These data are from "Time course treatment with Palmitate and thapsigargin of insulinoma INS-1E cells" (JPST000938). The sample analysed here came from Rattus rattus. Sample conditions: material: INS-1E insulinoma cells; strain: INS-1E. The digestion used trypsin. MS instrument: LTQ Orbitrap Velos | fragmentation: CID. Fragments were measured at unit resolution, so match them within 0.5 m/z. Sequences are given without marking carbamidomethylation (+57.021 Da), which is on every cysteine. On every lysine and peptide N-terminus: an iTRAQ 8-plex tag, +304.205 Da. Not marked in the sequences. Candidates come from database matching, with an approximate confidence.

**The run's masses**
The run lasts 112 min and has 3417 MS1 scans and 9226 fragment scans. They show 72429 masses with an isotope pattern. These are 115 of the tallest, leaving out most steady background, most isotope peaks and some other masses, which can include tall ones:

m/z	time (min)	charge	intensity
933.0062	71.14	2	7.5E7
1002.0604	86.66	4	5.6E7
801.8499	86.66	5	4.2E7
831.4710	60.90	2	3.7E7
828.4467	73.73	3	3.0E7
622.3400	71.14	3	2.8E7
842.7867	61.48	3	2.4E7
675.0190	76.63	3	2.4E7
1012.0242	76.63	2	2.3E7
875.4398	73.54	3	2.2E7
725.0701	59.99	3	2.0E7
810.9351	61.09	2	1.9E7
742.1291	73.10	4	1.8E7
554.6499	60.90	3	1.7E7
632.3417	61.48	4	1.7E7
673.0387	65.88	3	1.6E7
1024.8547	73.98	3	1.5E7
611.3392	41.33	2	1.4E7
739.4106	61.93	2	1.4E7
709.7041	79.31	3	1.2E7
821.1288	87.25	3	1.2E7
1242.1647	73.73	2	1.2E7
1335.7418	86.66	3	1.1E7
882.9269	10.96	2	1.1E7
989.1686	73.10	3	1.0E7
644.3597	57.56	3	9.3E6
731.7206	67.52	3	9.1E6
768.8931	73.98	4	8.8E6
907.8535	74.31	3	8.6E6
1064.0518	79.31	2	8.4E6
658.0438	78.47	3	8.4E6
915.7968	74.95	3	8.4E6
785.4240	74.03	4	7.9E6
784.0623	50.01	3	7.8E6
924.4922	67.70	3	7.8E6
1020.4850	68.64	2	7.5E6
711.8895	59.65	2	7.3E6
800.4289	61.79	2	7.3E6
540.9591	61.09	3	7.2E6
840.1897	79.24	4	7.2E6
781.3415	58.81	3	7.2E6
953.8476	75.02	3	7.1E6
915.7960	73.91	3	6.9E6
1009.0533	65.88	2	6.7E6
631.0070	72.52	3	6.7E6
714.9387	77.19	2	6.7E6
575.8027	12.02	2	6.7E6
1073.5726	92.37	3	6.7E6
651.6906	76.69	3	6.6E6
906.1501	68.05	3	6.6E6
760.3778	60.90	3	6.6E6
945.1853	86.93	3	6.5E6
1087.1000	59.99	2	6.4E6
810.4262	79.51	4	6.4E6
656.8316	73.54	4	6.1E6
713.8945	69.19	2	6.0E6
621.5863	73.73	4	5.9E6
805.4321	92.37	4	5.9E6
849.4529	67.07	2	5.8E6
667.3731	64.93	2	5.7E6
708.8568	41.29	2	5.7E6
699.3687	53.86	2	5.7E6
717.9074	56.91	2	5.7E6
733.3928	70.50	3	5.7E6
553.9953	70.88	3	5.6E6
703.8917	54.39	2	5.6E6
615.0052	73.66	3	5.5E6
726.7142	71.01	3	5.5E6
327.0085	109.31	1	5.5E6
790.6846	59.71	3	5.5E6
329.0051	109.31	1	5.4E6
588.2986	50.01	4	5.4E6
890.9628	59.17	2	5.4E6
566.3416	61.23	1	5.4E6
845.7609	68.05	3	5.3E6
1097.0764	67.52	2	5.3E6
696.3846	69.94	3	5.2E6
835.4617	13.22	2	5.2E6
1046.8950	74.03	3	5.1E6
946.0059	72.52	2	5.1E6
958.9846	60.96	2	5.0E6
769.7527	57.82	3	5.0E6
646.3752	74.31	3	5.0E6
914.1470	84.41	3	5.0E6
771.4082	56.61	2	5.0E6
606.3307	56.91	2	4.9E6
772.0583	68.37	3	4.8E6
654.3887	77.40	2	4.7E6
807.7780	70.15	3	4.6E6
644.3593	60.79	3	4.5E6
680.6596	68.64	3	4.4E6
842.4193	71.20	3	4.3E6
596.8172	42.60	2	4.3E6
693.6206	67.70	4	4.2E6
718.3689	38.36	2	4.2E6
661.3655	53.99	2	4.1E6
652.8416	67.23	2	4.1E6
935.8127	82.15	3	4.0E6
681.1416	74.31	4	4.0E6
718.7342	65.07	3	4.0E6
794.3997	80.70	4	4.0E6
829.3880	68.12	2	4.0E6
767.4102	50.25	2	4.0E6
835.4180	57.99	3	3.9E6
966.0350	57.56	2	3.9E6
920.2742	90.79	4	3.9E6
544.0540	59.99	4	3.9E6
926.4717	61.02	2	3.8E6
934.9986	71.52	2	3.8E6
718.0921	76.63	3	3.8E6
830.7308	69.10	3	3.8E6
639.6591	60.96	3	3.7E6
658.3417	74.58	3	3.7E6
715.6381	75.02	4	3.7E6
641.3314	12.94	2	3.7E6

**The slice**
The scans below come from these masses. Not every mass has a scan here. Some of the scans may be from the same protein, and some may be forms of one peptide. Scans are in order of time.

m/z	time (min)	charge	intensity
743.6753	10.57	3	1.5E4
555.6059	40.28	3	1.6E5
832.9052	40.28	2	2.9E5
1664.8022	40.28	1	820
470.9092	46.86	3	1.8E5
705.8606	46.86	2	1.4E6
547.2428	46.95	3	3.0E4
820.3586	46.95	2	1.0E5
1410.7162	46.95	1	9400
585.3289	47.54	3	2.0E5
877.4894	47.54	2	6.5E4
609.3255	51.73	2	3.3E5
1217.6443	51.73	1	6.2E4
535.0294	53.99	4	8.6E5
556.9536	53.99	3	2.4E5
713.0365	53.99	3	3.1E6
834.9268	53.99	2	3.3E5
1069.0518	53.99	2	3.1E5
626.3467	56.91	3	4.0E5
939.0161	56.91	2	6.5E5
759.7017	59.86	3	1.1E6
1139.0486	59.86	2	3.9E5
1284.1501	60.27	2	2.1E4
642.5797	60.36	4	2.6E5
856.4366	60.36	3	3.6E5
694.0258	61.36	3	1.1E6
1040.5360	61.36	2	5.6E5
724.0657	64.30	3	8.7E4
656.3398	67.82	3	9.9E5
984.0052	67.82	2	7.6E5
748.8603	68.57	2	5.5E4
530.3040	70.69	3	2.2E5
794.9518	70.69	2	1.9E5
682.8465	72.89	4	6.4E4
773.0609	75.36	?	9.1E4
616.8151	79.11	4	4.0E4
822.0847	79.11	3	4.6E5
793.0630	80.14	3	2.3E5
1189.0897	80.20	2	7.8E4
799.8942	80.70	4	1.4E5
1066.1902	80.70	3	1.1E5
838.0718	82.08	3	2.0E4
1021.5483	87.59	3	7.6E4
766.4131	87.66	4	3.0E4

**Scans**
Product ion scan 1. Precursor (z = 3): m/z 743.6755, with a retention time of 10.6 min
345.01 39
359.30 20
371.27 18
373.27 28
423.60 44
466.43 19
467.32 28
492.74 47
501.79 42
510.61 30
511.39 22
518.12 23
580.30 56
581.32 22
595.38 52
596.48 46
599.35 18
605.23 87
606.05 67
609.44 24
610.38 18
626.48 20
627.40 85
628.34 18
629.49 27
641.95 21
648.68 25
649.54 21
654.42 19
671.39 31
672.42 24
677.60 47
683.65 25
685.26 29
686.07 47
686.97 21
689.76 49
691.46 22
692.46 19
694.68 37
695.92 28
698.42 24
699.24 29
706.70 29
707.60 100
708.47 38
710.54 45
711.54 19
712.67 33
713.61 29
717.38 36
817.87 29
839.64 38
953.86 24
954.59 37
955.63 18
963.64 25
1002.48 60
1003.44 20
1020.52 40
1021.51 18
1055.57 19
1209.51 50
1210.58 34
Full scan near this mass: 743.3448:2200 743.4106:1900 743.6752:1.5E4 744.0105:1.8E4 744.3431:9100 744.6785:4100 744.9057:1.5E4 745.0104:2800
Annotated peaks:
359.30 → b3^2
467.32 → b5^2
580.30 → b2
581.32 → b2+i
595.38 → y3
605.23 → y9^2
629.49 → b9-18^2
710.54 → y4
711.54 → y4+i
717.38 → b3
817.87 → b12^2
839.64 → y5
954.59 → y6
955.63 → y6+i
1002.48 → b6-18
1003.44 → b6-18+i
1020.52 → b6
1021.51 → b6+i
1055.57 → y7
1209.51 → y9
1210.58 → y9+i
Ranked matches:
1. CDHESSPGTDEDKSG 99%
Protein: Peptidyl-prolyl cis-trans isomerase G (Ppig, O55035, Rattus norvegicus)

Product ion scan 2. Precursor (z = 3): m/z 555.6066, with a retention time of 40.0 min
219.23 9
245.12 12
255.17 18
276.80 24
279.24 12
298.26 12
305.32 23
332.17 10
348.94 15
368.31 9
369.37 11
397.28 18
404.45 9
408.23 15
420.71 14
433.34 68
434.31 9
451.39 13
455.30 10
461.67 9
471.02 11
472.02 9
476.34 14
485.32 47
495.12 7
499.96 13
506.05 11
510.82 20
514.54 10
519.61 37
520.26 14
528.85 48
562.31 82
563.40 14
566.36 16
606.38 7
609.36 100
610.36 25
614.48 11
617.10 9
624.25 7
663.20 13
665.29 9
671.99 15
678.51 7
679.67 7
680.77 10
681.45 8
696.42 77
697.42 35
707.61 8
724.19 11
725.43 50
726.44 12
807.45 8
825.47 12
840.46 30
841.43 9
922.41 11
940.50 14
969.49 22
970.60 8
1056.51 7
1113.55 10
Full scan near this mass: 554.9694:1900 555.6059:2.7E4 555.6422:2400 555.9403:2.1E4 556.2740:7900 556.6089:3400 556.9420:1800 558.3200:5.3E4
Annotated peaks:
255.17 → y2
276.80 → y5^2
305.32 → y6^2
348.94 → y7^2
368.31 → y3
433.34 → b1
434.31 → b1+i
455.30 → y4
471.02 → y9^2
485.32 → b5^2
528.85 → b6^2
562.31 → b2
563.40 → b2+i
609.36 → y6
610.36 → y6+i
617.10 → y11^2
678.51 → y7-18
696.42 → y7
725.43 → b3
726.44 → b3+i
807.45 → y8-18
825.47 → y8
840.46 → b4
841.43 → b4+i
940.50 → y9
969.49 → b5
970.60 → b5+i
1056.51 → b6
1113.55 → b7
Ranked matches:
1. QEYDESGPSIVH 99%
Protein: Actin, cytoplasmic 2 (Actg1, P63259, Rattus norvegicus) (or a close relative)

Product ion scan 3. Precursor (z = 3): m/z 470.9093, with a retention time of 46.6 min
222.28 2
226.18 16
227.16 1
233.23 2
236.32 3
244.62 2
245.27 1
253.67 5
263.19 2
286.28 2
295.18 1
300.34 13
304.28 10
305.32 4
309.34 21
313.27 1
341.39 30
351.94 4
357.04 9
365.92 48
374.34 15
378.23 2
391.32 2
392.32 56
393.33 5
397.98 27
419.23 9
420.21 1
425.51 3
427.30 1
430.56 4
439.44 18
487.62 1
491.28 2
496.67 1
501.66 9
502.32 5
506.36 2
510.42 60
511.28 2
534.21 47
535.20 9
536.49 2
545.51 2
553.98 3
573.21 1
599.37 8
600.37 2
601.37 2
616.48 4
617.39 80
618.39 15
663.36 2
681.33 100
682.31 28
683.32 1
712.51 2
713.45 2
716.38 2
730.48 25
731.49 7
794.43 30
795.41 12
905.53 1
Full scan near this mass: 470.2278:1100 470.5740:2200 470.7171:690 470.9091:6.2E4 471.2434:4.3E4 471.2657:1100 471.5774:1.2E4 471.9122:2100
Annotated peaks:
304.28 → y2
309.34 → b3^2
341.39 → y5^2
357.04 → b4-18^2
365.92 → b4^2
392.32 → b1
393.33 → b1+i
397.98 → y6^2
419.23 → y3
420.21 → y3+i
439.44 → b5^2
510.42 → y8^2
534.21 → y4
535.20 → y4+i
545.51 → b7-18^2
599.37 → b3-18
600.37 → b3-18+i
617.39 → b3
618.39 → b3+i
663.36 → y5-18
681.33 → y5
682.31 → y5+i
730.48 → b4
731.49 → b4+i
794.43 → y6
795.41 → y6+i
Ranked matches:
1. SPQIFDDER 99%
Protein: Unconventional myosin-Id (Myo1d, Q63357, Rattus norvegicus)

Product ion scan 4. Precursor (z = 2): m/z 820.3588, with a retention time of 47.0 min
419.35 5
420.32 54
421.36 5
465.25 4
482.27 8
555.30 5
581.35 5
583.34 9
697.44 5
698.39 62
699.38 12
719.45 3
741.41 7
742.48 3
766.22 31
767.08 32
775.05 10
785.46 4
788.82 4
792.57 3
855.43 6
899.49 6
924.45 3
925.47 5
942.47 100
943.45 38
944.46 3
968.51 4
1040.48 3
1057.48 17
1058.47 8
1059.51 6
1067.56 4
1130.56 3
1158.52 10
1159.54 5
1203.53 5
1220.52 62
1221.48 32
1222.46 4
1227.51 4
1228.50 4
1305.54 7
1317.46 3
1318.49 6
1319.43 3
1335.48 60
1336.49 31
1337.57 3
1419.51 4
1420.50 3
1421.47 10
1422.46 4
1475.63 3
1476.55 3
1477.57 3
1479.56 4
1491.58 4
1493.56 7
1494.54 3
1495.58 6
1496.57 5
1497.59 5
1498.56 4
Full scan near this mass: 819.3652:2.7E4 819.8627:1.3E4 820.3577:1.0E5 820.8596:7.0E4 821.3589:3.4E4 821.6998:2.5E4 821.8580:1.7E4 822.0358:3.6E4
Annotated peaks:
420.32 → b1
421.36 → b1+i
465.25 → y3-17
482.27 → y3
555.30 → a2
581.35 → y4
583.34 → b2
698.39 → b3
699.38 → b3+i
741.41 → y5
742.48 → y5+i
785.46 → b4
855.43 → y6
899.49 → b5
924.45 → y7-18
925.47 → y7-17
942.47 → y7
943.45 → y7+i
1040.48 → y8-17
1057.48 → y8
1058.47 → y8+i
1059.51 → b6
1130.56 → a7
1158.52 → b7
1159.54 → b7+i
1203.53 → y9-17
1220.52 → y9
1221.48 → y9+i
1305.54 → b8
Ranked matches:
1. DYDSNCVFCR 99%
Protein: Adenosine 5'-monophosphoramidase HINT3 (Hint3, Q8K3P7, Rattus norvegicus)

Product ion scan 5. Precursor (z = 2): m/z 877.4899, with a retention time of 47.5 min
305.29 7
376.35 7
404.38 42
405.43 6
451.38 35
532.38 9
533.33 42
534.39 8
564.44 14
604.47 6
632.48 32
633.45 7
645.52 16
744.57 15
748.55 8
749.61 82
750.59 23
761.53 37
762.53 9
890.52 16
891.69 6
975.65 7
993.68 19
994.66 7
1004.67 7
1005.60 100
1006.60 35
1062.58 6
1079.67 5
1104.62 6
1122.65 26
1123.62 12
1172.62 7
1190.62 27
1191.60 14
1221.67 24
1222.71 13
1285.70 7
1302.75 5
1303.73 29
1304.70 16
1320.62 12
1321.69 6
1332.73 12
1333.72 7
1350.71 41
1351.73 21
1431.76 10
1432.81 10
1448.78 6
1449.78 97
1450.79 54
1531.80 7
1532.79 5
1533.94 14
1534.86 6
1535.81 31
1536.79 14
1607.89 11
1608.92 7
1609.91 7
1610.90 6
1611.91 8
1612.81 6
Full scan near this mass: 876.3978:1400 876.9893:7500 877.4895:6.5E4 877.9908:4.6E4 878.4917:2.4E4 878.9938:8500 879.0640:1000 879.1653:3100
Annotated peaks:
376.35 → a1
404.38 → b1
405.43 → b1+i
451.38 → y1
533.33 → b2
534.39 → b2+i
564.44 → y2
604.47 → a3
632.48 → b3
633.45 → b3+i
749.61 → y4
750.59 → y4+i
761.53 → b4
762.53 → b4+i
890.52 → b5
891.69 → b5+i
975.65 → y6-18
993.68 → y6
994.66 → y6+i
1005.60 → b6
1006.60 → b6+i
1062.58 → b7
1104.62 → y7-18
1122.65 → y7
1123.62 → y7+i
1172.62 → b8-18
1190.62 → b8
1191.60 → b8+i
1221.67 → y8
1222.71 → y8+i
1285.70 → b9-18
1303.73 → b9
1304.70 → b9+i
1332.73 → y9-18
1350.71 → y9
1351.73 → y9+i
Ranked matches:
1. VEVEEDGQLK 99%
Protein: DnaJ homolog subfamily B member 6 (Dnajb6, Q6AYU3, Rattus norvegicus)

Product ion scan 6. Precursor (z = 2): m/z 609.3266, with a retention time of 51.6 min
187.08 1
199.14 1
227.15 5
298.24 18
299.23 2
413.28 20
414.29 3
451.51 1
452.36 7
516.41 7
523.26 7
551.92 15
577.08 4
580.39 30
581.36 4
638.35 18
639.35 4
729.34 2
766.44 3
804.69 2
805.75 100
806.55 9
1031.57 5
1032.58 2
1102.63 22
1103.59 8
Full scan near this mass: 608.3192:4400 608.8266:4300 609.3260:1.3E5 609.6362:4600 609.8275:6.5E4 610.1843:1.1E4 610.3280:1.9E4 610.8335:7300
Annotated peaks:
187.08 → y2
298.24 → y3-18
413.28 → y4
414.29 → y4+i
452.36 → b1
523.26 → y6-18
580.39 → b2
581.36 → b2+i
638.35 → y7
639.35 → y7+i
766.44 → y8
805.75 → b5
806.55 → b5+i
1031.57 → b7
1032.58 → b7+i
1102.63 → b8
1103.59 → b8+i
Ranked matches:
1. FQPGAPEAP 99%
Protein: Mitogen-activated protein kinase 3 (Mapk3, P21708, Rattus norvegicus)

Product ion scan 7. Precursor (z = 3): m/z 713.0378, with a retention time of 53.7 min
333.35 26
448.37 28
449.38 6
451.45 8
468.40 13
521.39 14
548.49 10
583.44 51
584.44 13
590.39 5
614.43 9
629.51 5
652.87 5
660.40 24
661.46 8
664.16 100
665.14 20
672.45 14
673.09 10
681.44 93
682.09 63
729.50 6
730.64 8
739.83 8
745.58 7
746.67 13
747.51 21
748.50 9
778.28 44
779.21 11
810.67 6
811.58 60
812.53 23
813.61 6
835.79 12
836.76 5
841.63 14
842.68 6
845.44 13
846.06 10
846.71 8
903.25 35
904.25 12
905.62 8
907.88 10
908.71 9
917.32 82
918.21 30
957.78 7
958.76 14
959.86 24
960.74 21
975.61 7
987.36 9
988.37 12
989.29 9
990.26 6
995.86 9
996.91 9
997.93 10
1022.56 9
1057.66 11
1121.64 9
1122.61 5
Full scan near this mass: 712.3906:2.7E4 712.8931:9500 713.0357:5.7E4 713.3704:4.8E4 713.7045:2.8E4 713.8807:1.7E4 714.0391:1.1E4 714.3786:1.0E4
Annotated peaks:
333.35 → y3
448.37 → y4
449.38 → y4+i
468.40 → b1
583.44 → b2
584.44 → b2+i
590.39 → y8^2
660.40 → y6
661.46 → y6+i
664.16 → y9^2
729.50 → y7-18
730.64 → b7-18^2
739.83 → b7^2
747.51 → y7
748.50 → y7+i
778.28 → y11^2
811.58 → b4
812.53 → b4+i
835.79 → y12^2
903.25 → b10^2
958.76 → b5
Ranked matches:
1. YDLDFKSPDDASR 99%
Protein: Alpha-enolase (Eno1, P04764, Rattus norvegicus)

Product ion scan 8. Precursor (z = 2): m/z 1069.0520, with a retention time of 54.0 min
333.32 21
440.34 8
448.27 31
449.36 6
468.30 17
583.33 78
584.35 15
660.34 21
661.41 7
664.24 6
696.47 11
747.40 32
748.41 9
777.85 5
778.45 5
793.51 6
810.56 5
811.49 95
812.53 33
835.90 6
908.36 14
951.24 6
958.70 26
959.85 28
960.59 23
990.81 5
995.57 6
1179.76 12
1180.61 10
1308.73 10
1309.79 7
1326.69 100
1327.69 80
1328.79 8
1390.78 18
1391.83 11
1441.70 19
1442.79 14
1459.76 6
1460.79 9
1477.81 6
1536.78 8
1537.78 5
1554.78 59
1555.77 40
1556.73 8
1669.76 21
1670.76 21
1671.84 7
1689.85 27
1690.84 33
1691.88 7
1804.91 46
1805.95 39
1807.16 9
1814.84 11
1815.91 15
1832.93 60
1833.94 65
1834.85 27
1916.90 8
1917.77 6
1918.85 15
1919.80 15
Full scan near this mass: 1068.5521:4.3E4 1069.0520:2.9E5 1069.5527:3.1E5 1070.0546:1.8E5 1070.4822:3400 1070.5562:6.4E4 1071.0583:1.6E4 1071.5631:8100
The same neutral mass as scan 7, in a different charge state and at about the same time. The peaks in common include scan 7's b2, b4, y3, y4, y6, y7, y11^2 and y12^2.
Annotated peaks:
333.32 → y3
440.34 → a1
448.27 → y4
449.36 → y4+i
468.30 → b1
583.33 → b2
584.35 → b2+i
660.34 → y6
661.41 → y6+i
696.47 → b3
747.40 → y7
748.41 → y7+i
777.85 → y11^2
793.51 → b4-18
811.49 → b4
812.53 → b4+i
835.90 → y12^2
1179.76 → y8
1180.61 → y8+i
1308.73 → y9-18
1309.79 → y9-18+i
1326.69 → y9
1327.69 → y9+i
1390.78 → b6
1391.83 → b6+i
1441.70 → y10
1442.79 → y10+i
1459.76 → b7-18
1460.79 → b7-17
1477.81 → b7
1536.78 → y11-18
1554.78 → y11
1555.77 → y11+i
1669.76 → y12
1670.76 → y12+i
1689.85 → b9
1690.84 → b9+i
1804.91 → b10
1805.95 → b10+i
Ranked matches:
1. YDLDFKSPDDASR 99%
Protein: Alpha-enolase (Eno1, P04764, Rattus norvegicus)

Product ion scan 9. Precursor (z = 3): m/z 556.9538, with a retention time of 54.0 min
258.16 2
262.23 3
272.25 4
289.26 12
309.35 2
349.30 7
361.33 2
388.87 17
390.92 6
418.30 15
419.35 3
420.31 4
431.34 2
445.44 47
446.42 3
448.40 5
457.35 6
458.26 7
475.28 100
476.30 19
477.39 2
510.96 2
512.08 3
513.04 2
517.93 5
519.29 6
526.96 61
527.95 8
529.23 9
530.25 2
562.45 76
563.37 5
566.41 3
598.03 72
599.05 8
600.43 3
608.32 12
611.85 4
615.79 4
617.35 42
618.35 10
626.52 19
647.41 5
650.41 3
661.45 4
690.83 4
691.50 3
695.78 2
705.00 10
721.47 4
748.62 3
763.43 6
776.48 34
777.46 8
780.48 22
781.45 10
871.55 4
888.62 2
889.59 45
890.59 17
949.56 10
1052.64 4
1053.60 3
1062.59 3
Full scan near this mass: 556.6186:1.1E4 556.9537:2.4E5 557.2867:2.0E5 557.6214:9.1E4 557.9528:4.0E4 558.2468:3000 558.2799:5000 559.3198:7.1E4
Annotated peaks:
272.25 → y2-17
289.26 → y2
388.87 → b4^2
390.92 → y7^2
418.30 → y3
419.35 → y3+i
420.31 → b1
445.44 → b5^2
457.35 → y4-18
458.26 → y4-17
475.28 → y4
476.30 → y4+i
526.96 → b6^2
529.23 → y5-17
530.25 → y5-17+i
562.45 → b7^2
598.03 → b8^2
617.35 → y6
618.35 → y6+i
626.52 → b9^2
647.41 → b3
763.43 → y7-17
776.48 → b4
777.46 → b4+i
780.48 → y7
781.45 → y7+i
871.55 → b5-18
889.59 → b5
890.59 → b5+i
1052.64 → b6
1053.60 → b6+i
Ranked matches:
1. DVQELYAAGENR 99%
Protein: Annexin (Anxa11, F7FLB7, Rattus norvegicus)

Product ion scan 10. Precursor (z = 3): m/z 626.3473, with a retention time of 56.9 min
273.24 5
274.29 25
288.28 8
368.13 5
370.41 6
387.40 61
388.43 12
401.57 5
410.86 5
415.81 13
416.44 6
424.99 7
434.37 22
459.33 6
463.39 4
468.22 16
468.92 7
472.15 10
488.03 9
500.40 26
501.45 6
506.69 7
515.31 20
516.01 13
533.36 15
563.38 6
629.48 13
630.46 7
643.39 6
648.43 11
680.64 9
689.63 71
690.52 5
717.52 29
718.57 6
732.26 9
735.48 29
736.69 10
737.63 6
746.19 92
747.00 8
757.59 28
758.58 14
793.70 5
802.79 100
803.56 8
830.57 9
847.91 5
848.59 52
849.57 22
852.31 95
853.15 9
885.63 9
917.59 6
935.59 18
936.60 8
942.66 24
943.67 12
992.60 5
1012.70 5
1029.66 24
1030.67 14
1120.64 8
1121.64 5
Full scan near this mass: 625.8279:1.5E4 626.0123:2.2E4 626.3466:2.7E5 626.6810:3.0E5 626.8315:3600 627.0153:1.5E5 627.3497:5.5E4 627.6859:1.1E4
Annotated peaks:
274.29 → y2
387.40 → y3
388.43 → y3+i
434.37 → b1
472.15 → y8^2
488.03 → b7-18^2
500.40 → y4
501.45 → y4+i
515.31 → y9^2 or b2-18
533.36 → b2
629.48 → y5
648.43 → b3
680.64 → b10-18^2
689.63 → b10^2
717.52 → b4-18
718.57 → b4-18+i
735.48 → b4
746.19 → b11^2
757.59 → y6
758.58 → y6+i
793.70 → b12-18^2
802.79 → b12^2
830.57 → b5-18
848.59 → b5
849.57 → b5+i
852.31 → b13^2
885.63 → y7
917.59 → b6-18
935.59 → b6
936.60 → b6+i
942.66 → y8
943.67 → y8+i
992.60 → b7
1029.66 → y9
1030.67 → y9+i
1120.64 → b8
1121.64 → b8+i
Ranked matches:
1. EVDSISGQQEIIVR 99%
Protein: Golgin subfamily A member 4 (Golga4, Q5U4E6, Rattus norvegicus)

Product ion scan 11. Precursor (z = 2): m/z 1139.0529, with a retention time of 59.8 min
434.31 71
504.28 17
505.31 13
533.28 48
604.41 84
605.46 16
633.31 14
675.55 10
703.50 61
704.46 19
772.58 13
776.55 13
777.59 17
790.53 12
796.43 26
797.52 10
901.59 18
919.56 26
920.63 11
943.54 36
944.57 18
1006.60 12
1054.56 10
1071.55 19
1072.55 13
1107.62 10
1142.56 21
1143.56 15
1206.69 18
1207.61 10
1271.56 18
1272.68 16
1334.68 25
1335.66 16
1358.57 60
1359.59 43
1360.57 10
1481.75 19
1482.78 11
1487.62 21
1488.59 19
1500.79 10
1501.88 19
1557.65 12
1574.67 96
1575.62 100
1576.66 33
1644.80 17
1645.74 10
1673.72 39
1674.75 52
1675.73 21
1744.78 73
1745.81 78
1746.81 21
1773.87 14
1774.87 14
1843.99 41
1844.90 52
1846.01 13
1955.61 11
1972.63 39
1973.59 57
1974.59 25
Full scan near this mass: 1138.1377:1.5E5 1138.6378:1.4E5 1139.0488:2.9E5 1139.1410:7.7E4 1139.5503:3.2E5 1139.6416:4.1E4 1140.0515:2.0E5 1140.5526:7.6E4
Annotated peaks:
434.31 → b1
504.28 → y4
533.28 → b2
604.41 → b3
605.46 → b3+i
633.31 → y5
675.55 → a4
703.50 → b4
704.46 → b4+i
772.58 → b5-18
790.53 → b5
796.43 → y6
797.52 → y6+i
901.59 → b6-18
919.56 → b6
920.63 → b6+i
943.54 → y7
944.57 → y7+i
1006.60 → b7
1054.56 → y8-17
1071.55 → y8
1072.55 → y8+i
1107.62 → a8
1142.56 → y9
1143.56 → y9+i
1206.69 → b9
1207.61 → b9+i
1271.56 → y10
1272.68 → y10+i
1334.68 → b10
1335.66 → b10+i
1358.57 → y11
1359.59 → y11+i
1481.75 → b11
1482.78 → b11+i
1487.62 → y12
1488.59 → y12+i
1557.65 → y13-17
1574.67 → y13
1575.62 → y13+i
1644.80 → b12
1645.74 → b12+i
1673.72 → y14
1744.78 → y15
1745.81 → y15+i
1773.87 → b13
1774.87 → b13+i
1843.99 → y16
1844.90 → y16+i
Ranked matches:
1. EVAVSESEAQFYEQNSR 99%
Protein: Alpha-N-acetylglucosaminidase (Naglu, D3ZZL3, Rattus norvegicus)

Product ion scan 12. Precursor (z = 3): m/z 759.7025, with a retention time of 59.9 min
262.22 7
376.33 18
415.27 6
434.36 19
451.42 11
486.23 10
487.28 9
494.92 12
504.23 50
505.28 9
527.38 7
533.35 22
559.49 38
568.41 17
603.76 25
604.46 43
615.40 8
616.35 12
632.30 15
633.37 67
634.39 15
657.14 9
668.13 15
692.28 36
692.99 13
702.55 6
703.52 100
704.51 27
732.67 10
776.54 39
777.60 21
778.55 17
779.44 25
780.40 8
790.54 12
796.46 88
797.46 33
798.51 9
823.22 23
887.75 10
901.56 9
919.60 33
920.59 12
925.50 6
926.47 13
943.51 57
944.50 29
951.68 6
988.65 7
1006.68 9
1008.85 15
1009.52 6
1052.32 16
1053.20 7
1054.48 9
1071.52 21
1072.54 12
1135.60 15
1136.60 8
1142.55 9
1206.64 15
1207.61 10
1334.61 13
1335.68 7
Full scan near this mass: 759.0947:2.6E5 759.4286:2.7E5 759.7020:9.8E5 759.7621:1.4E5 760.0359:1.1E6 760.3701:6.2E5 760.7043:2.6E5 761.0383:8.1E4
Same neutral mass as scan 11, in a different charge state and at about the same time. The peaks in common include scan 11's b9, b10, y4, y5, y6, y7, y8 and y9.
Annotated peaks:
262.22 → y2
376.33 → y3
434.36 → b1
486.23 → y4-18
504.23 → y4
505.28 → y4+i
527.38 → y8-18^2
533.35 → b2
559.49 → b8-18^2
568.41 → b8^2
603.76 → b9^2
604.46 → b3
615.40 → y5-18
616.35 → y5-17
633.37 → y5
634.39 → y5+i
668.13 → b10^2
703.52 → b4
704.51 → b4+i
732.67 → b11-18^2
790.54 → b5
796.46 → y6
797.46 → y6+i
823.22 → b12^2
887.75 → b13^2
901.56 → b6-18
919.60 → b6
920.59 → b6+i
925.50 → y7-18
926.47 → y7-17
943.51 → y7
944.50 → y7+i
951.68 → b14^2
988.65 → b7-18
1006.68 → b7
1008.85 → b15^2
1052.32 → b16^2
1071.52 → y8
1072.54 → y8+i
1135.60 → b8
1136.60 → b8+i
1142.55 → y9
1206.64 → b9
1207.61 → b9+i
1334.61 → b10
1335.68 → b10+i
Ranked matches:
1. EVAVSESEAQFYEQNSR 99%
Protein: Alpha-N-acetylglucosaminidase (Naglu, D3ZZL3, Rattus norvegicus)

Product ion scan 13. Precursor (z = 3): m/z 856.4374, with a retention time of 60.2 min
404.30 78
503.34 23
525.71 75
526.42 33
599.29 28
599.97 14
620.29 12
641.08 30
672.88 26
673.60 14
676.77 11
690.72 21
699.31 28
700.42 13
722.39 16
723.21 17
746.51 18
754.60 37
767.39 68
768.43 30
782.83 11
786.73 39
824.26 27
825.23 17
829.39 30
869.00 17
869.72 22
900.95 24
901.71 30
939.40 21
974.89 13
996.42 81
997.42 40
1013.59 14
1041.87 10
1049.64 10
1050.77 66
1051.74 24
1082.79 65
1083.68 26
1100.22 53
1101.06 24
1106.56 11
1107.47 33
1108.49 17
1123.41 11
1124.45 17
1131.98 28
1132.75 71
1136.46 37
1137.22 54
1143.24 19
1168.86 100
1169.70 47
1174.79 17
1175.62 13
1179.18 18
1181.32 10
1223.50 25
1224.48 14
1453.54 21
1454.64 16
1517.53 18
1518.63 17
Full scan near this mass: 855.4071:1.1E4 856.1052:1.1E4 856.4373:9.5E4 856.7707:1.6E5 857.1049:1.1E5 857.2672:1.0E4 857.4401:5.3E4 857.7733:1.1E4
Annotated peaks:
404.30 → b1 or y4
503.34 → b2
620.29 → y6
672.88 → b6^2
722.39 → y17^3 or b7^2
767.39 → y7
768.43 → y7+i
786.73 → b8^2
900.95 → b11^2
939.40 → y9
974.89 → b12^2
996.42 → y10
997.42 → y10+i
1050.77 → b4
1051.74 → b4+i
1082.79 → b14^2 or y17^2
1124.45 → y11
1168.86 → b16^2
1223.50 → y12
1224.48 → y12+i
1517.53 → y14
1518.63 → y14+i
Ranked matches:
1. VVKDFM[+15.9949]VQGGDFSEGN[+0.9840]GR 95%
Protein: Peptidyl-prolyl cis-trans isomerase G (Ppig, O55035, Rattus norvegicus)

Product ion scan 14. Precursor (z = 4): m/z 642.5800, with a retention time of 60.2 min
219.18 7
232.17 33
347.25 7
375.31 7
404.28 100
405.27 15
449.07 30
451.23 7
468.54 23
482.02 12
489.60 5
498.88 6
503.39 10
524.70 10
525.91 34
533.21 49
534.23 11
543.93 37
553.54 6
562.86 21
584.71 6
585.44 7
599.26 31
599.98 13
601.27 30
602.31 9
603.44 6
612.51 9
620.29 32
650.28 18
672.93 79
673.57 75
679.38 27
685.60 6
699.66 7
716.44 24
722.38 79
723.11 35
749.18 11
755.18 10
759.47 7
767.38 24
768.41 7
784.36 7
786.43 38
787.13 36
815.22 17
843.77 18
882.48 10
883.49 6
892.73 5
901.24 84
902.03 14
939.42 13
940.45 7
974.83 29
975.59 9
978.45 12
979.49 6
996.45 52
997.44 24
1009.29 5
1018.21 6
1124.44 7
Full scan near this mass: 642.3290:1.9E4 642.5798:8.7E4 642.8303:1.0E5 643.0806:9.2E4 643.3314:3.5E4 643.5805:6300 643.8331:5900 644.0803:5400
Same neutral mass as scan 13, at another charge and at about the same time. Shared peaks include scan 13's b8^2, b11^2, b12^2, y6, y7, y9, y10 and y11.
Annotated peaks:
232.17 → y2
347.25 → y3
404.28 → b1 or y4
468.54 → b3^2
498.88 → y10^2
503.39 → b2
525.91 → b4^2
533.21 → y5
534.23 → y5+i
562.86 → y11^2
599.26 → b5^2
612.51 → y12^2
620.29 → y6
672.93 → b6^2
722.38 → y17^3 or b7^2
759.47 → y14^2
767.38 → y7
768.41 → y7+i
786.43 → b8^2
815.22 → b9^2
843.77 → b10^2
882.48 → y8
883.49 → y8+i
901.24 → b11^2
939.42 → y9
940.45 → y9+i
974.83 → b12^2
978.45 → y10-18
979.49 → y10-18+i
996.45 → y10
997.44 → y10+i
1018.21 → b13^2
1124.44 → y11
Ranked matches:
1. VVKDFM[+15.9949]VQGGDFSEGN[+0.9840]GR 98%
Protein: Peptidyl-prolyl cis-trans isomerase G (Ppig, O55035, Rattus norvegicus)

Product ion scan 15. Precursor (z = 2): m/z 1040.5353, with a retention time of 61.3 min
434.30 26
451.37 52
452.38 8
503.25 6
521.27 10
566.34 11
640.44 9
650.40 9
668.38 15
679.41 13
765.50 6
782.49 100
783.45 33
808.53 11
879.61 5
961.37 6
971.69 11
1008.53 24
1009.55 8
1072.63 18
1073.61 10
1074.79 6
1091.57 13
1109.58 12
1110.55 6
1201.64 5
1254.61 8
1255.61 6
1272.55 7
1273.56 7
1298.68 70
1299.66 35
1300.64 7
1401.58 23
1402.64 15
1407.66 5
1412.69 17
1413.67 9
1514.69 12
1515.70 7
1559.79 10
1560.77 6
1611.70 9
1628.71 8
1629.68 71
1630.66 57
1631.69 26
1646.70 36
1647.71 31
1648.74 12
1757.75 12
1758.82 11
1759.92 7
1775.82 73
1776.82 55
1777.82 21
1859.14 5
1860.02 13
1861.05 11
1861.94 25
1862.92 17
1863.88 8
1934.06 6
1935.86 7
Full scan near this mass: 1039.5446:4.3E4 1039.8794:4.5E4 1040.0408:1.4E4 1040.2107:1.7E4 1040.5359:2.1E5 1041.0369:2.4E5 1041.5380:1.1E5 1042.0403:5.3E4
Annotated peaks:
434.30 → b1
451.37 → y1
452.38 → y1+i
503.25 → b2-18
521.27 → b2
566.34 → y2
640.44 → a3
650.40 → b3-18
668.38 → b3
679.41 → y3
765.50 → b4-17
782.49 → b4
783.45 → b4+i
808.53 → y4
879.61 → b5
971.69 → y5
1008.53 → b6
1009.55 → b6+i
1072.63 → y6
1073.61 → y6+i
1091.57 → b7-18
1109.58 → b7
1110.55 → b7+i
1201.64 → y7
1254.61 → b8-18
1272.55 → b8
1298.68 → y8
1299.66 → y8+i
1401.58 → b9
1402.64 → b9+i
1412.69 → y9
1413.67 → y9+i
1514.69 → b10
1515.70 → b10+i
1559.79 → y10
1560.77 → y10+i
1611.70 → b11-18
1628.71 → y11-18
1629.68 → b11
1630.66 → b11+i
1646.70 → y11
1647.71 → y11+i
Ranked matches:
1. ESFNPETYELDK 99%
Protein: Selenide, water dikinase 1 (Sephs1, A6JLZ9, Rattus norvegicus)

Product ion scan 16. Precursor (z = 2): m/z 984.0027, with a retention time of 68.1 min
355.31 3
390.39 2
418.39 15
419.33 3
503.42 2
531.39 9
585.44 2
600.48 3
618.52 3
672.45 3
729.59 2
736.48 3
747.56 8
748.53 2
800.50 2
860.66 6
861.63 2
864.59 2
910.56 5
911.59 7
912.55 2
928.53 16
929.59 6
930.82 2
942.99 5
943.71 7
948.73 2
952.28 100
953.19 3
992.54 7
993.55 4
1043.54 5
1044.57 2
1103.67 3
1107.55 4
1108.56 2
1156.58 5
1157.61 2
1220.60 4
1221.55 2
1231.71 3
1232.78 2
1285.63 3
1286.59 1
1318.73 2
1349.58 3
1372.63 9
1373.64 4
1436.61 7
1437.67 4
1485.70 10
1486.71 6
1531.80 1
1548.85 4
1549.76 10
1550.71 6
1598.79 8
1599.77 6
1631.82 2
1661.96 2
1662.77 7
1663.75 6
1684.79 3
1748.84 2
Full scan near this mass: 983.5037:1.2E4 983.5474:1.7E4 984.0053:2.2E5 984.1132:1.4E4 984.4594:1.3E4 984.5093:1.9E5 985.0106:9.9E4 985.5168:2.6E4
Annotated peaks:
390.39 → a1
418.39 → b1
419.33 → y3
503.42 → a2
531.39 → b2
600.48 → b3-18
618.52 → b3
729.59 → b4-18
736.48 → y6
747.56 → b4
748.53 → b4+i
860.66 → b5
861.63 → b5+i
992.54 → y8
993.55 → y8+i
1103.67 → b7
1107.55 → y9
1108.56 → y9+i
1220.60 → y10
1221.55 → y10+i
1231.71 → b8
1232.78 → b8+i
1318.73 → b9
1349.58 → y11
1436.61 → y12
1437.67 → y12+i
1548.85 → b11
1549.76 → y13
1550.71 → y13+i
Ranked matches:
1. LLSELDQQSTEM[+15.9949]PR 99%
Protein: Double-stranded RNA-binding protein Staufen homolog 1 (Stau1, Q66HP4, Rattus norvegicus)

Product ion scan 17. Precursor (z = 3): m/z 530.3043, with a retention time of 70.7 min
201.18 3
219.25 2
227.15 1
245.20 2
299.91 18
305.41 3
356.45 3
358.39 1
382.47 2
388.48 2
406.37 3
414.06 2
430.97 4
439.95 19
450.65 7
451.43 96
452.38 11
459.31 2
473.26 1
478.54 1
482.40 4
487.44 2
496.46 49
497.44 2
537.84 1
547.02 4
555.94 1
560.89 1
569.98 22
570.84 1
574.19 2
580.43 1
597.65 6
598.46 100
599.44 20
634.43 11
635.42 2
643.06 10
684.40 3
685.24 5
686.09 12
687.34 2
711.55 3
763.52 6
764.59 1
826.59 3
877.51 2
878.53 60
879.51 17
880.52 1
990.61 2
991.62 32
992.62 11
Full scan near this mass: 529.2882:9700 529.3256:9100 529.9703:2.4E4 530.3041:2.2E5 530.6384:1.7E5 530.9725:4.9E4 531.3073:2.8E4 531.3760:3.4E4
Annotated peaks:
299.91 → y2^2
356.45 → y3^2
382.47 → b4^2
406.37 → b1
430.97 → b5-18^2
439.95 → b5^2
451.43 → y1
452.38 → y1+i
487.44 → b6-18^2
496.46 → b6^2
569.98 → b7^2
598.46 → y2
599.44 → y2+i
634.43 → b3
635.42 → b3+i
711.55 → y3
763.52 → b4
764.59 → b4+i
826.59 → y4
878.53 → b5
879.51 → b5+i
991.62 → b6
992.62 → b6+i
Ranked matches:
1. TDIEDLFK 99%
Protein: 1-phosphatidylinositol 4,5-bisphosphate phosphodiesterase beta-4 (Plcb4, Q9QW07, Rattus norvegicus)

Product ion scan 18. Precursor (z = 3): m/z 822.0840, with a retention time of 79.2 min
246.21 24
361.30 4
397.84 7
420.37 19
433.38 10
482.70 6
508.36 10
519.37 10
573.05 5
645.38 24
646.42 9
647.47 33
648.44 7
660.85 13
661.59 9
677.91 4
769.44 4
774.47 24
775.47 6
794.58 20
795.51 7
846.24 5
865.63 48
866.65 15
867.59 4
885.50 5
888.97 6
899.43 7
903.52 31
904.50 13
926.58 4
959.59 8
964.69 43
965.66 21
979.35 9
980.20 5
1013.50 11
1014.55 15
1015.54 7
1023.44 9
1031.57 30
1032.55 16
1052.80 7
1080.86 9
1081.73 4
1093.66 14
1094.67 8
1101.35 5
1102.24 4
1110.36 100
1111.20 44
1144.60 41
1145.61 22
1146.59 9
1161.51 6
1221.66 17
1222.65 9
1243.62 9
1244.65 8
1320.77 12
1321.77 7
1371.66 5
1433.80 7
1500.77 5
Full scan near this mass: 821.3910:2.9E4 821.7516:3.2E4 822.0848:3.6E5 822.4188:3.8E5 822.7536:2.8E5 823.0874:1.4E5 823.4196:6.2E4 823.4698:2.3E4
Annotated peaks:
246.21 → y2
361.30 → y3
397.84 → b4^2
420.37 → b1
433.38 → b5^2
508.36 → y4
519.37 → b2
573.05 → y9^2
645.38 → y5
646.42 → y5+i
647.47 → b3
648.44 → b3+i
660.85 → b9^2
774.47 → y6
775.47 → y6+i
794.58 → b4
795.51 → b4+i
846.24 → b12^2
865.63 → b5
866.65 → b5+i
885.50 → y7-18
903.52 → y7
904.50 → y7+i
964.69 → b6
965.66 → b6+i
979.35 → b14^2
1013.50 → y8-18
1023.44 → y17^2
1031.57 → y8
1032.55 → y8+i
1052.80 → b15^2
1093.66 → b7
1094.67 → b7+i
1101.35 → b16-18^2
1110.36 → b16^2
1144.60 → y9
1221.66 → b8
1222.65 → b8+i
1243.62 → y10
1244.65 → y10+i
1320.77 → b9
1321.77 → b9+i
1371.66 → y11
1433.80 → b10
1500.77 → y12
Ranked matches:
1. DVQFAVEQVLQEEHFDAR 99%
Protein: Acylamino-acid-releasing enzyme (Apeh, P13676, Rattus norvegicus)

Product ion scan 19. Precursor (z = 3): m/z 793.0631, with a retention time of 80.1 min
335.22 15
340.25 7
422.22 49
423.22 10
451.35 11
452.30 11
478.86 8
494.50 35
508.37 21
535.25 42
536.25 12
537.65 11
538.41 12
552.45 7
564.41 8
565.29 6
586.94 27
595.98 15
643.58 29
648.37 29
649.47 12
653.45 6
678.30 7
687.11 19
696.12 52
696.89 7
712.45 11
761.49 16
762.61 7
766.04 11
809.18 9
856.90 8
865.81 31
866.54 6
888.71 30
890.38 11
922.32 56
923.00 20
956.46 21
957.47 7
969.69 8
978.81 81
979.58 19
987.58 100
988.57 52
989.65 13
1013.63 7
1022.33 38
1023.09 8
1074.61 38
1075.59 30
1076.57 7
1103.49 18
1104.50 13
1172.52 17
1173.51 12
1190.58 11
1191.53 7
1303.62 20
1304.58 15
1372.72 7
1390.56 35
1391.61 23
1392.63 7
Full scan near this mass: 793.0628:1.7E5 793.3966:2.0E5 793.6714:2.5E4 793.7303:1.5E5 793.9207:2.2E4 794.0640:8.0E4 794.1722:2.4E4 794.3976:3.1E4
Annotated peaks:
335.22 → y2
422.22 → y3
423.22 → y3+i
452.30 → b1
478.86 → b5^2
494.50 → y8^2
535.25 → y4
536.25 → y4+i
537.65 → y9^2
552.45 → b6^2
595.98 → b7^2
643.58 → b8-18^2
648.37 → y5
649.47 → y5+i
687.11 → b9-18^2
696.12 → b9^2
712.45 → b3
761.49 → y6
762.61 → y6+i
809.18 → b11^2
865.81 → b12^2
890.38 → y7
922.32 → b13^2
956.46 → b5
957.47 → b5+i
969.69 → b14-18^2
978.81 → b14^2
987.58 → y8
988.57 → y8+i
1022.33 → b15^2
1074.61 → y9
1075.59 → y9+i
1103.49 → b6
1104.50 → b6+i
1172.52 → b7-18
1173.51 → b7-18+i
1190.58 → b7
1191.53 → b7+i
1303.62 → b8
1304.58 → b8+i
1372.72 → b9-18
1390.56 → b9
1391.61 → b9+i
Ranked matches:
1. M[+15.9949]LM[+15.9949]EDFSLSPEIILSCR 99%
Protein: Golgi apparatus protein 1 (Glg1, Q62638, Rattus norvegicus)

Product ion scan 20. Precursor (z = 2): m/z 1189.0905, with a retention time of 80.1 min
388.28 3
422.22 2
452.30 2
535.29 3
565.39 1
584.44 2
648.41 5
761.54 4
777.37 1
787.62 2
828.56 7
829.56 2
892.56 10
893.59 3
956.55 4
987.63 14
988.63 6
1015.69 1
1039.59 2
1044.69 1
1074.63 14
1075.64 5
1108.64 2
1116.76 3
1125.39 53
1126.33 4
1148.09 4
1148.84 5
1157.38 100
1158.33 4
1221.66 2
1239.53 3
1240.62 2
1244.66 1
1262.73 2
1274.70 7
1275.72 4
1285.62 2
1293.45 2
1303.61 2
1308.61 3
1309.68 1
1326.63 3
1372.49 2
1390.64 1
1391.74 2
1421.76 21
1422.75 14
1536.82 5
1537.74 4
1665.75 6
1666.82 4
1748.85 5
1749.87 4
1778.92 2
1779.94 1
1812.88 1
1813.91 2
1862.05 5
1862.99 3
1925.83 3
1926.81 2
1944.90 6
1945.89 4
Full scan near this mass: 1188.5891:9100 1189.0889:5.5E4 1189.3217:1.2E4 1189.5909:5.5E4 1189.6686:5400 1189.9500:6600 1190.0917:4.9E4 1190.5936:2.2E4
The same neutral mass as scan 19, at another charge and at about the same time. Shared peaks include scan 19's b5, b8, y3, y4, y5, y6, y8 and y9.
Annotated peaks:
422.22 → y3
452.30 → b1
535.29 → y4
565.39 → b2
648.41 → y5
761.54 → y6
956.55 → b5
987.63 → y8
988.63 → y8+i
1074.63 → y9
1274.70 → y11
1285.62 → b8-18
1303.61 → b8
1421.76 → y12
1422.75 → y12+i
1536.82 → y13
1537.74 → y13+i
1665.75 → y14
1666.82 → y14+i
Ranked matches:
1. M[+15.9949]LM[+15.9949]EDFSLSPEIILSCR 99%
Protein: Golgi apparatus protein 1 (Glg1, Q62638, Rattus norvegicus)

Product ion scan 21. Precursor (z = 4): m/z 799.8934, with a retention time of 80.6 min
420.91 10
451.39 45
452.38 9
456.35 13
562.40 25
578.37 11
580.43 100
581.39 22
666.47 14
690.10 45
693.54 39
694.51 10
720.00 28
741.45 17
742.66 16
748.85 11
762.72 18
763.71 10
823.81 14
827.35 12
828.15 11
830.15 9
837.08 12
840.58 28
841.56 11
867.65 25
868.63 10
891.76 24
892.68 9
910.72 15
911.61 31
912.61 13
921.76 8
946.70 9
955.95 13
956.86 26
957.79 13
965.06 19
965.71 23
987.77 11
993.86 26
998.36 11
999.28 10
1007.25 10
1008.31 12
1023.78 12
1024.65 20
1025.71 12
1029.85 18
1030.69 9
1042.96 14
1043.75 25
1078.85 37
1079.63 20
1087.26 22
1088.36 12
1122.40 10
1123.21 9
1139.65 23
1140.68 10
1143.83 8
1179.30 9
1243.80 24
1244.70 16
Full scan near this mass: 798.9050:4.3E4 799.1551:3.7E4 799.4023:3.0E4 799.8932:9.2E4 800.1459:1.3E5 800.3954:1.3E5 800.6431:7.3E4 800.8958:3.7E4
Annotated peaks:
451.39 → y1
452.38 → y1+i
562.40 → y2-18
578.37 → b2
580.43 → y2
581.39 → y2+i
693.54 → y3
694.51 → y3+i
741.45 → b3
840.58 → b4
841.56 → b4+i
867.65 → y5
868.63 → y5+i
891.76 → y14^2
911.61 → b5
912.61 → b5+i
921.76 → b12^2
955.95 → y15^2
1024.65 → b6
1025.71 → b6+i
1042.96 → b15^2
1078.85 → b16^2
1087.26 → y17^2
1139.65 → b7
1140.68 → b7+i
1143.83 → y18^2
1179.30 → y19^2
1243.80 → b20-18^2
Ranked matches:
1. LCYVALDFEQEM[+15.9949]ATAASSSSLEK plus a sodium ion in place of a proton (+21.982 Da), site not determined 90%
Protein: Actin, cytoplasmic 2 (Actg1, P63259, Rattus norvegicus) (or a close relative)

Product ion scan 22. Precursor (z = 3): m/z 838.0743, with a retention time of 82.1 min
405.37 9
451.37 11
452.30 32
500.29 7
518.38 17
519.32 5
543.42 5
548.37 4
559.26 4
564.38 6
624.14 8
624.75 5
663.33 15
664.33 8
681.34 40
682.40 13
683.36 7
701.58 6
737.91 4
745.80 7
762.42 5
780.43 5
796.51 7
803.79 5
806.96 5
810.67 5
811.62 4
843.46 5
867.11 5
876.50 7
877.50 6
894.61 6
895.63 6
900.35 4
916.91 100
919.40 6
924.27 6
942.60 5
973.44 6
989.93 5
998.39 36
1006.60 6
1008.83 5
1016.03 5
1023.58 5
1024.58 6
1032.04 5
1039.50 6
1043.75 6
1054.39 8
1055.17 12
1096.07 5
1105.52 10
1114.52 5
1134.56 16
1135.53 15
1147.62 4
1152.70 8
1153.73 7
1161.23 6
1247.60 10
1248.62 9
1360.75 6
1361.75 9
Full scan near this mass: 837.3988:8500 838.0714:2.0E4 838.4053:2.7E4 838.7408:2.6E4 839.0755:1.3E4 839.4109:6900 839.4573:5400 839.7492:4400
Annotated peaks:
405.37 → y3
452.30 → b1
500.29 → y4-18
518.38 → y4
519.32 → y4+i
663.33 → y5-18
664.33 → y5-18+i
780.43 → y6
867.11 → b11^2
876.50 → y7-18
894.61 → y7
916.91 → b12^2
998.39 → b13^2
1023.58 → y8
1105.52 → b15^2
1134.56 → b6
1152.70 → y9
1153.73 → y9+i
1247.60 → b7
1248.62 → b7+i
1360.75 → b8
1361.75 → y11-17
Ranked matches:
1. M[+15.9949]PCYFDLIEENVYLTER 99%
Protein: [histone H3]-lysine(36) N-trimethyltransferase (Setd2, A0A8I6AUV5, Rattus norvegicus)

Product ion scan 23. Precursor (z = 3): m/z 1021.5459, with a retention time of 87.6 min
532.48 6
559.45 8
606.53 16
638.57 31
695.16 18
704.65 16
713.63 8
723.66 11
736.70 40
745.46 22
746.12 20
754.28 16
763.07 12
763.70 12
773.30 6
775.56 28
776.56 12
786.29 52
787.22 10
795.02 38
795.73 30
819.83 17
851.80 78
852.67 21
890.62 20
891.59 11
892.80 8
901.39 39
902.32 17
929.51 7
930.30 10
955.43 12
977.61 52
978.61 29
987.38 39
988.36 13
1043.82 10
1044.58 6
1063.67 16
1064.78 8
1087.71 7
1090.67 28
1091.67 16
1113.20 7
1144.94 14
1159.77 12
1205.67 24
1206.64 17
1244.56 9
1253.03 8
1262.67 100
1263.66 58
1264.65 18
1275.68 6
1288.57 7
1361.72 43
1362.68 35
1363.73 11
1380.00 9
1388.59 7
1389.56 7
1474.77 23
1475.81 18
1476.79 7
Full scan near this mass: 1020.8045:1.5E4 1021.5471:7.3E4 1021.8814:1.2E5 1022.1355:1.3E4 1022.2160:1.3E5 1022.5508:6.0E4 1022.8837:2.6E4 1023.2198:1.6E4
Annotated peaks:
532.48 → b6^2
559.45 → y5
638.57 → b8^2
695.16 → b9^2
745.46 → b10^2
775.56 → y7
776.56 → y7+i
795.02 → b11^2
851.80 → b12^2
890.62 → y8
891.59 → y8+i
901.39 → b13^2
929.51 → b14^2
977.61 → y9
978.61 → y9+i
987.38 → b15^2
1043.82 → b16^2
1063.67 → b6
1064.78 → b6+i
1090.67 → y10
1091.67 → y10+i
1144.94 → b18^2
1205.67 → y11
1206.64 → y11+i
1253.03 → b20^2
1262.67 → y12
1263.66 → y12+i
1275.68 → b8
1288.57 → b21^2
1361.72 → y13
1362.68 → y13+i
1388.59 → b23^2
1474.77 → y14
1475.81 → y14+i
Ranked matches:
1. M[+15.9949]VNRLEPDITVIVGDLSDSEASILR 99%
Protein: Transmembrane protein with metallophosphoesterase domain (Tmppe, A0A8I6A1H4, Rattus norvegicus)

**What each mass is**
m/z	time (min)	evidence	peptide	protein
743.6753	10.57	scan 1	CDHESSPGTDEDKSG	Ppig
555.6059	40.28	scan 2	QEYDESGPSIVH	Actg1 (or a close relative)
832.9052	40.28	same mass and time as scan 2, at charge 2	QEYDESGPSIVH	Actg1 (or a close relative)
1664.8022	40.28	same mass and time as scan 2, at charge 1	QEYDESGPSIVH	Actg1 (or a close relative)
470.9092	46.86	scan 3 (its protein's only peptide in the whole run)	SPQIFDDER	Myo1d (rests on one peptide)
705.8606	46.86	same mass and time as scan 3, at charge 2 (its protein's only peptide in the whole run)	SPQIFDDER	Myo1d (rests on one peptide)
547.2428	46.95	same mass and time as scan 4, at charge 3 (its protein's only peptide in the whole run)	DYDSNCVFCR	Hint3 (rests on one peptide)
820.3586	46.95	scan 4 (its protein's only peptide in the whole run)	DYDSNCVFCR	Hint3 (rests on one peptide)
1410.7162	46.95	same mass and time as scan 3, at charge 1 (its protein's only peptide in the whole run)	SPQIFDDER	Myo1d (rests on one peptide)
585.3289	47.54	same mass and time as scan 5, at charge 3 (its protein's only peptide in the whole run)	VEVEEDGQLK	Dnajb6 (rests on one peptide)
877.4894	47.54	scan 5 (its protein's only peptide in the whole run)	VEVEEDGQLK	Dnajb6 (rests on one peptide)
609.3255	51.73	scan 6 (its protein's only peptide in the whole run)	FQPGAPEAP	Mapk3 (rests on one peptide)
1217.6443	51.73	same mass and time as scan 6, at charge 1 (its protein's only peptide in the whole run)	FQPGAPEAP	Mapk3 (rests on one peptide)
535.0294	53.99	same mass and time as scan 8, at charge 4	YDLDFKSPDDASR	Eno1
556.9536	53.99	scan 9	DVQELYAAGENR	Anxa11
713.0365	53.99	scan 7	YDLDFKSPDDASR	Eno1
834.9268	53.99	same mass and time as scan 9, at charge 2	DVQELYAAGENR	Anxa11
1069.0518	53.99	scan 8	YDLDFKSPDDASR	Eno1
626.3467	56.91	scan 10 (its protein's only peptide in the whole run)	EVDSISGQQEIIVR	Golga4 (rests on one peptide)
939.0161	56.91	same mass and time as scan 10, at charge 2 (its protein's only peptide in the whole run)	EVDSISGQQEIIVR	Golga4 (rests on one peptide)
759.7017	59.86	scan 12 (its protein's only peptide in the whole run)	EVAVSESEAQFYEQNSR	Naglu (rests on one peptide)
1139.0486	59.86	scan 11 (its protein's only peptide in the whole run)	EVAVSESEAQFYEQNSR	Naglu (rests on one peptide)
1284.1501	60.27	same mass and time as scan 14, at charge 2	VVKDFM[+15.9949]VQGGDFSEGN[+0.9840]GR	Ppig
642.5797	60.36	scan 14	VVKDFM[+15.9949]VQGGDFSEGN[+0.9840]GR	Ppig
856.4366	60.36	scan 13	VVKDFM[+15.9949]VQGGDFSEGN[+0.9840]GR	Ppig
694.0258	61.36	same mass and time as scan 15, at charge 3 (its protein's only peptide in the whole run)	ESFNPETYELDK	Sephs1 (rests on one peptide)
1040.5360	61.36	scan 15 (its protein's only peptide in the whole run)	ESFNPETYELDK	Sephs1 (rests on one peptide)
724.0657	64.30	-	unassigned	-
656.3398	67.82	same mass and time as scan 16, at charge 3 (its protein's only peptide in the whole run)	LLSELDQQSTEM[+15.9949]PR	Stau1 (rests on one peptide)
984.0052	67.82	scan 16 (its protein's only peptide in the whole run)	LLSELDQQSTEM[+15.9949]PR	Stau1 (rests on one peptide)
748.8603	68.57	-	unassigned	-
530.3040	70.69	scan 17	TDIEDLFK	Plcb4
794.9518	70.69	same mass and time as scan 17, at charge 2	TDIEDLFK	Plcb4
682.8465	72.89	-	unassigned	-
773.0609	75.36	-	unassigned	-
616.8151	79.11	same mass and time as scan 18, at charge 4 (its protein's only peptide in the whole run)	DVQFAVEQVLQEEHFDAR	Apeh (rests on one peptide)
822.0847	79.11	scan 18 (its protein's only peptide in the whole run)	DVQFAVEQVLQEEHFDAR	Apeh (rests on one peptide)
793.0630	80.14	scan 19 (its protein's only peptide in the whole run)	M[+15.9949]LM[+15.9949]EDFSLSPEIILSCR	Glg1 (rests on one peptide)
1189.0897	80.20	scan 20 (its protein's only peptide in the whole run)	M[+15.9949]LM[+15.9949]EDFSLSPEIILSCR	Glg1 (rests on one peptide)
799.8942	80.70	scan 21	LCYVALDFEQEM[+15.9949]ATAASSSSLEK plus a sodium ion in place of a proton (+21.982 Da), site not determined	Actg1 (or a close relative)
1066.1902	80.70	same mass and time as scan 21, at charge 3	LCYVALDFEQEM[+15.9949]ATAASSSSLEK with a sodium ion in place of a proton (+21.982 Da); the site is not settled	Actg1 (or a close relative)
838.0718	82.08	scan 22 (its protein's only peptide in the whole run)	M[+15.9949]PCYFDLIEENVYLTER	Setd2 (rests on one peptide)
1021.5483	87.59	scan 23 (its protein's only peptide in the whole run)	M[+15.9949]VNRLEPDITVIVGDLSDSEASILR	Tmppe (rests on one peptide)
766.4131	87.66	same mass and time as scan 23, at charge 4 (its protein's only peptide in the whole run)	M[+15.9949]VNRLEPDITVIVGDLSDSEASILR	Tmppe (rests on one peptide)

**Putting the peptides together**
- Scans 1, 13 and 14: 2 peptides of Peptidyl-prolyl cis-trans isomerase G (Ppig, O55035, Rattus norvegicus). These scans cover residues 68-85 and 738-752 of its 752 residues.
- Scans 2 and 21: 2 peptides of Actin, cytoplasmic 2 (Actg1, P63259, Rattus norvegicus). These scans cover residues 216-238 and 360-371 of its 375 residues. Each could also come from a close relative.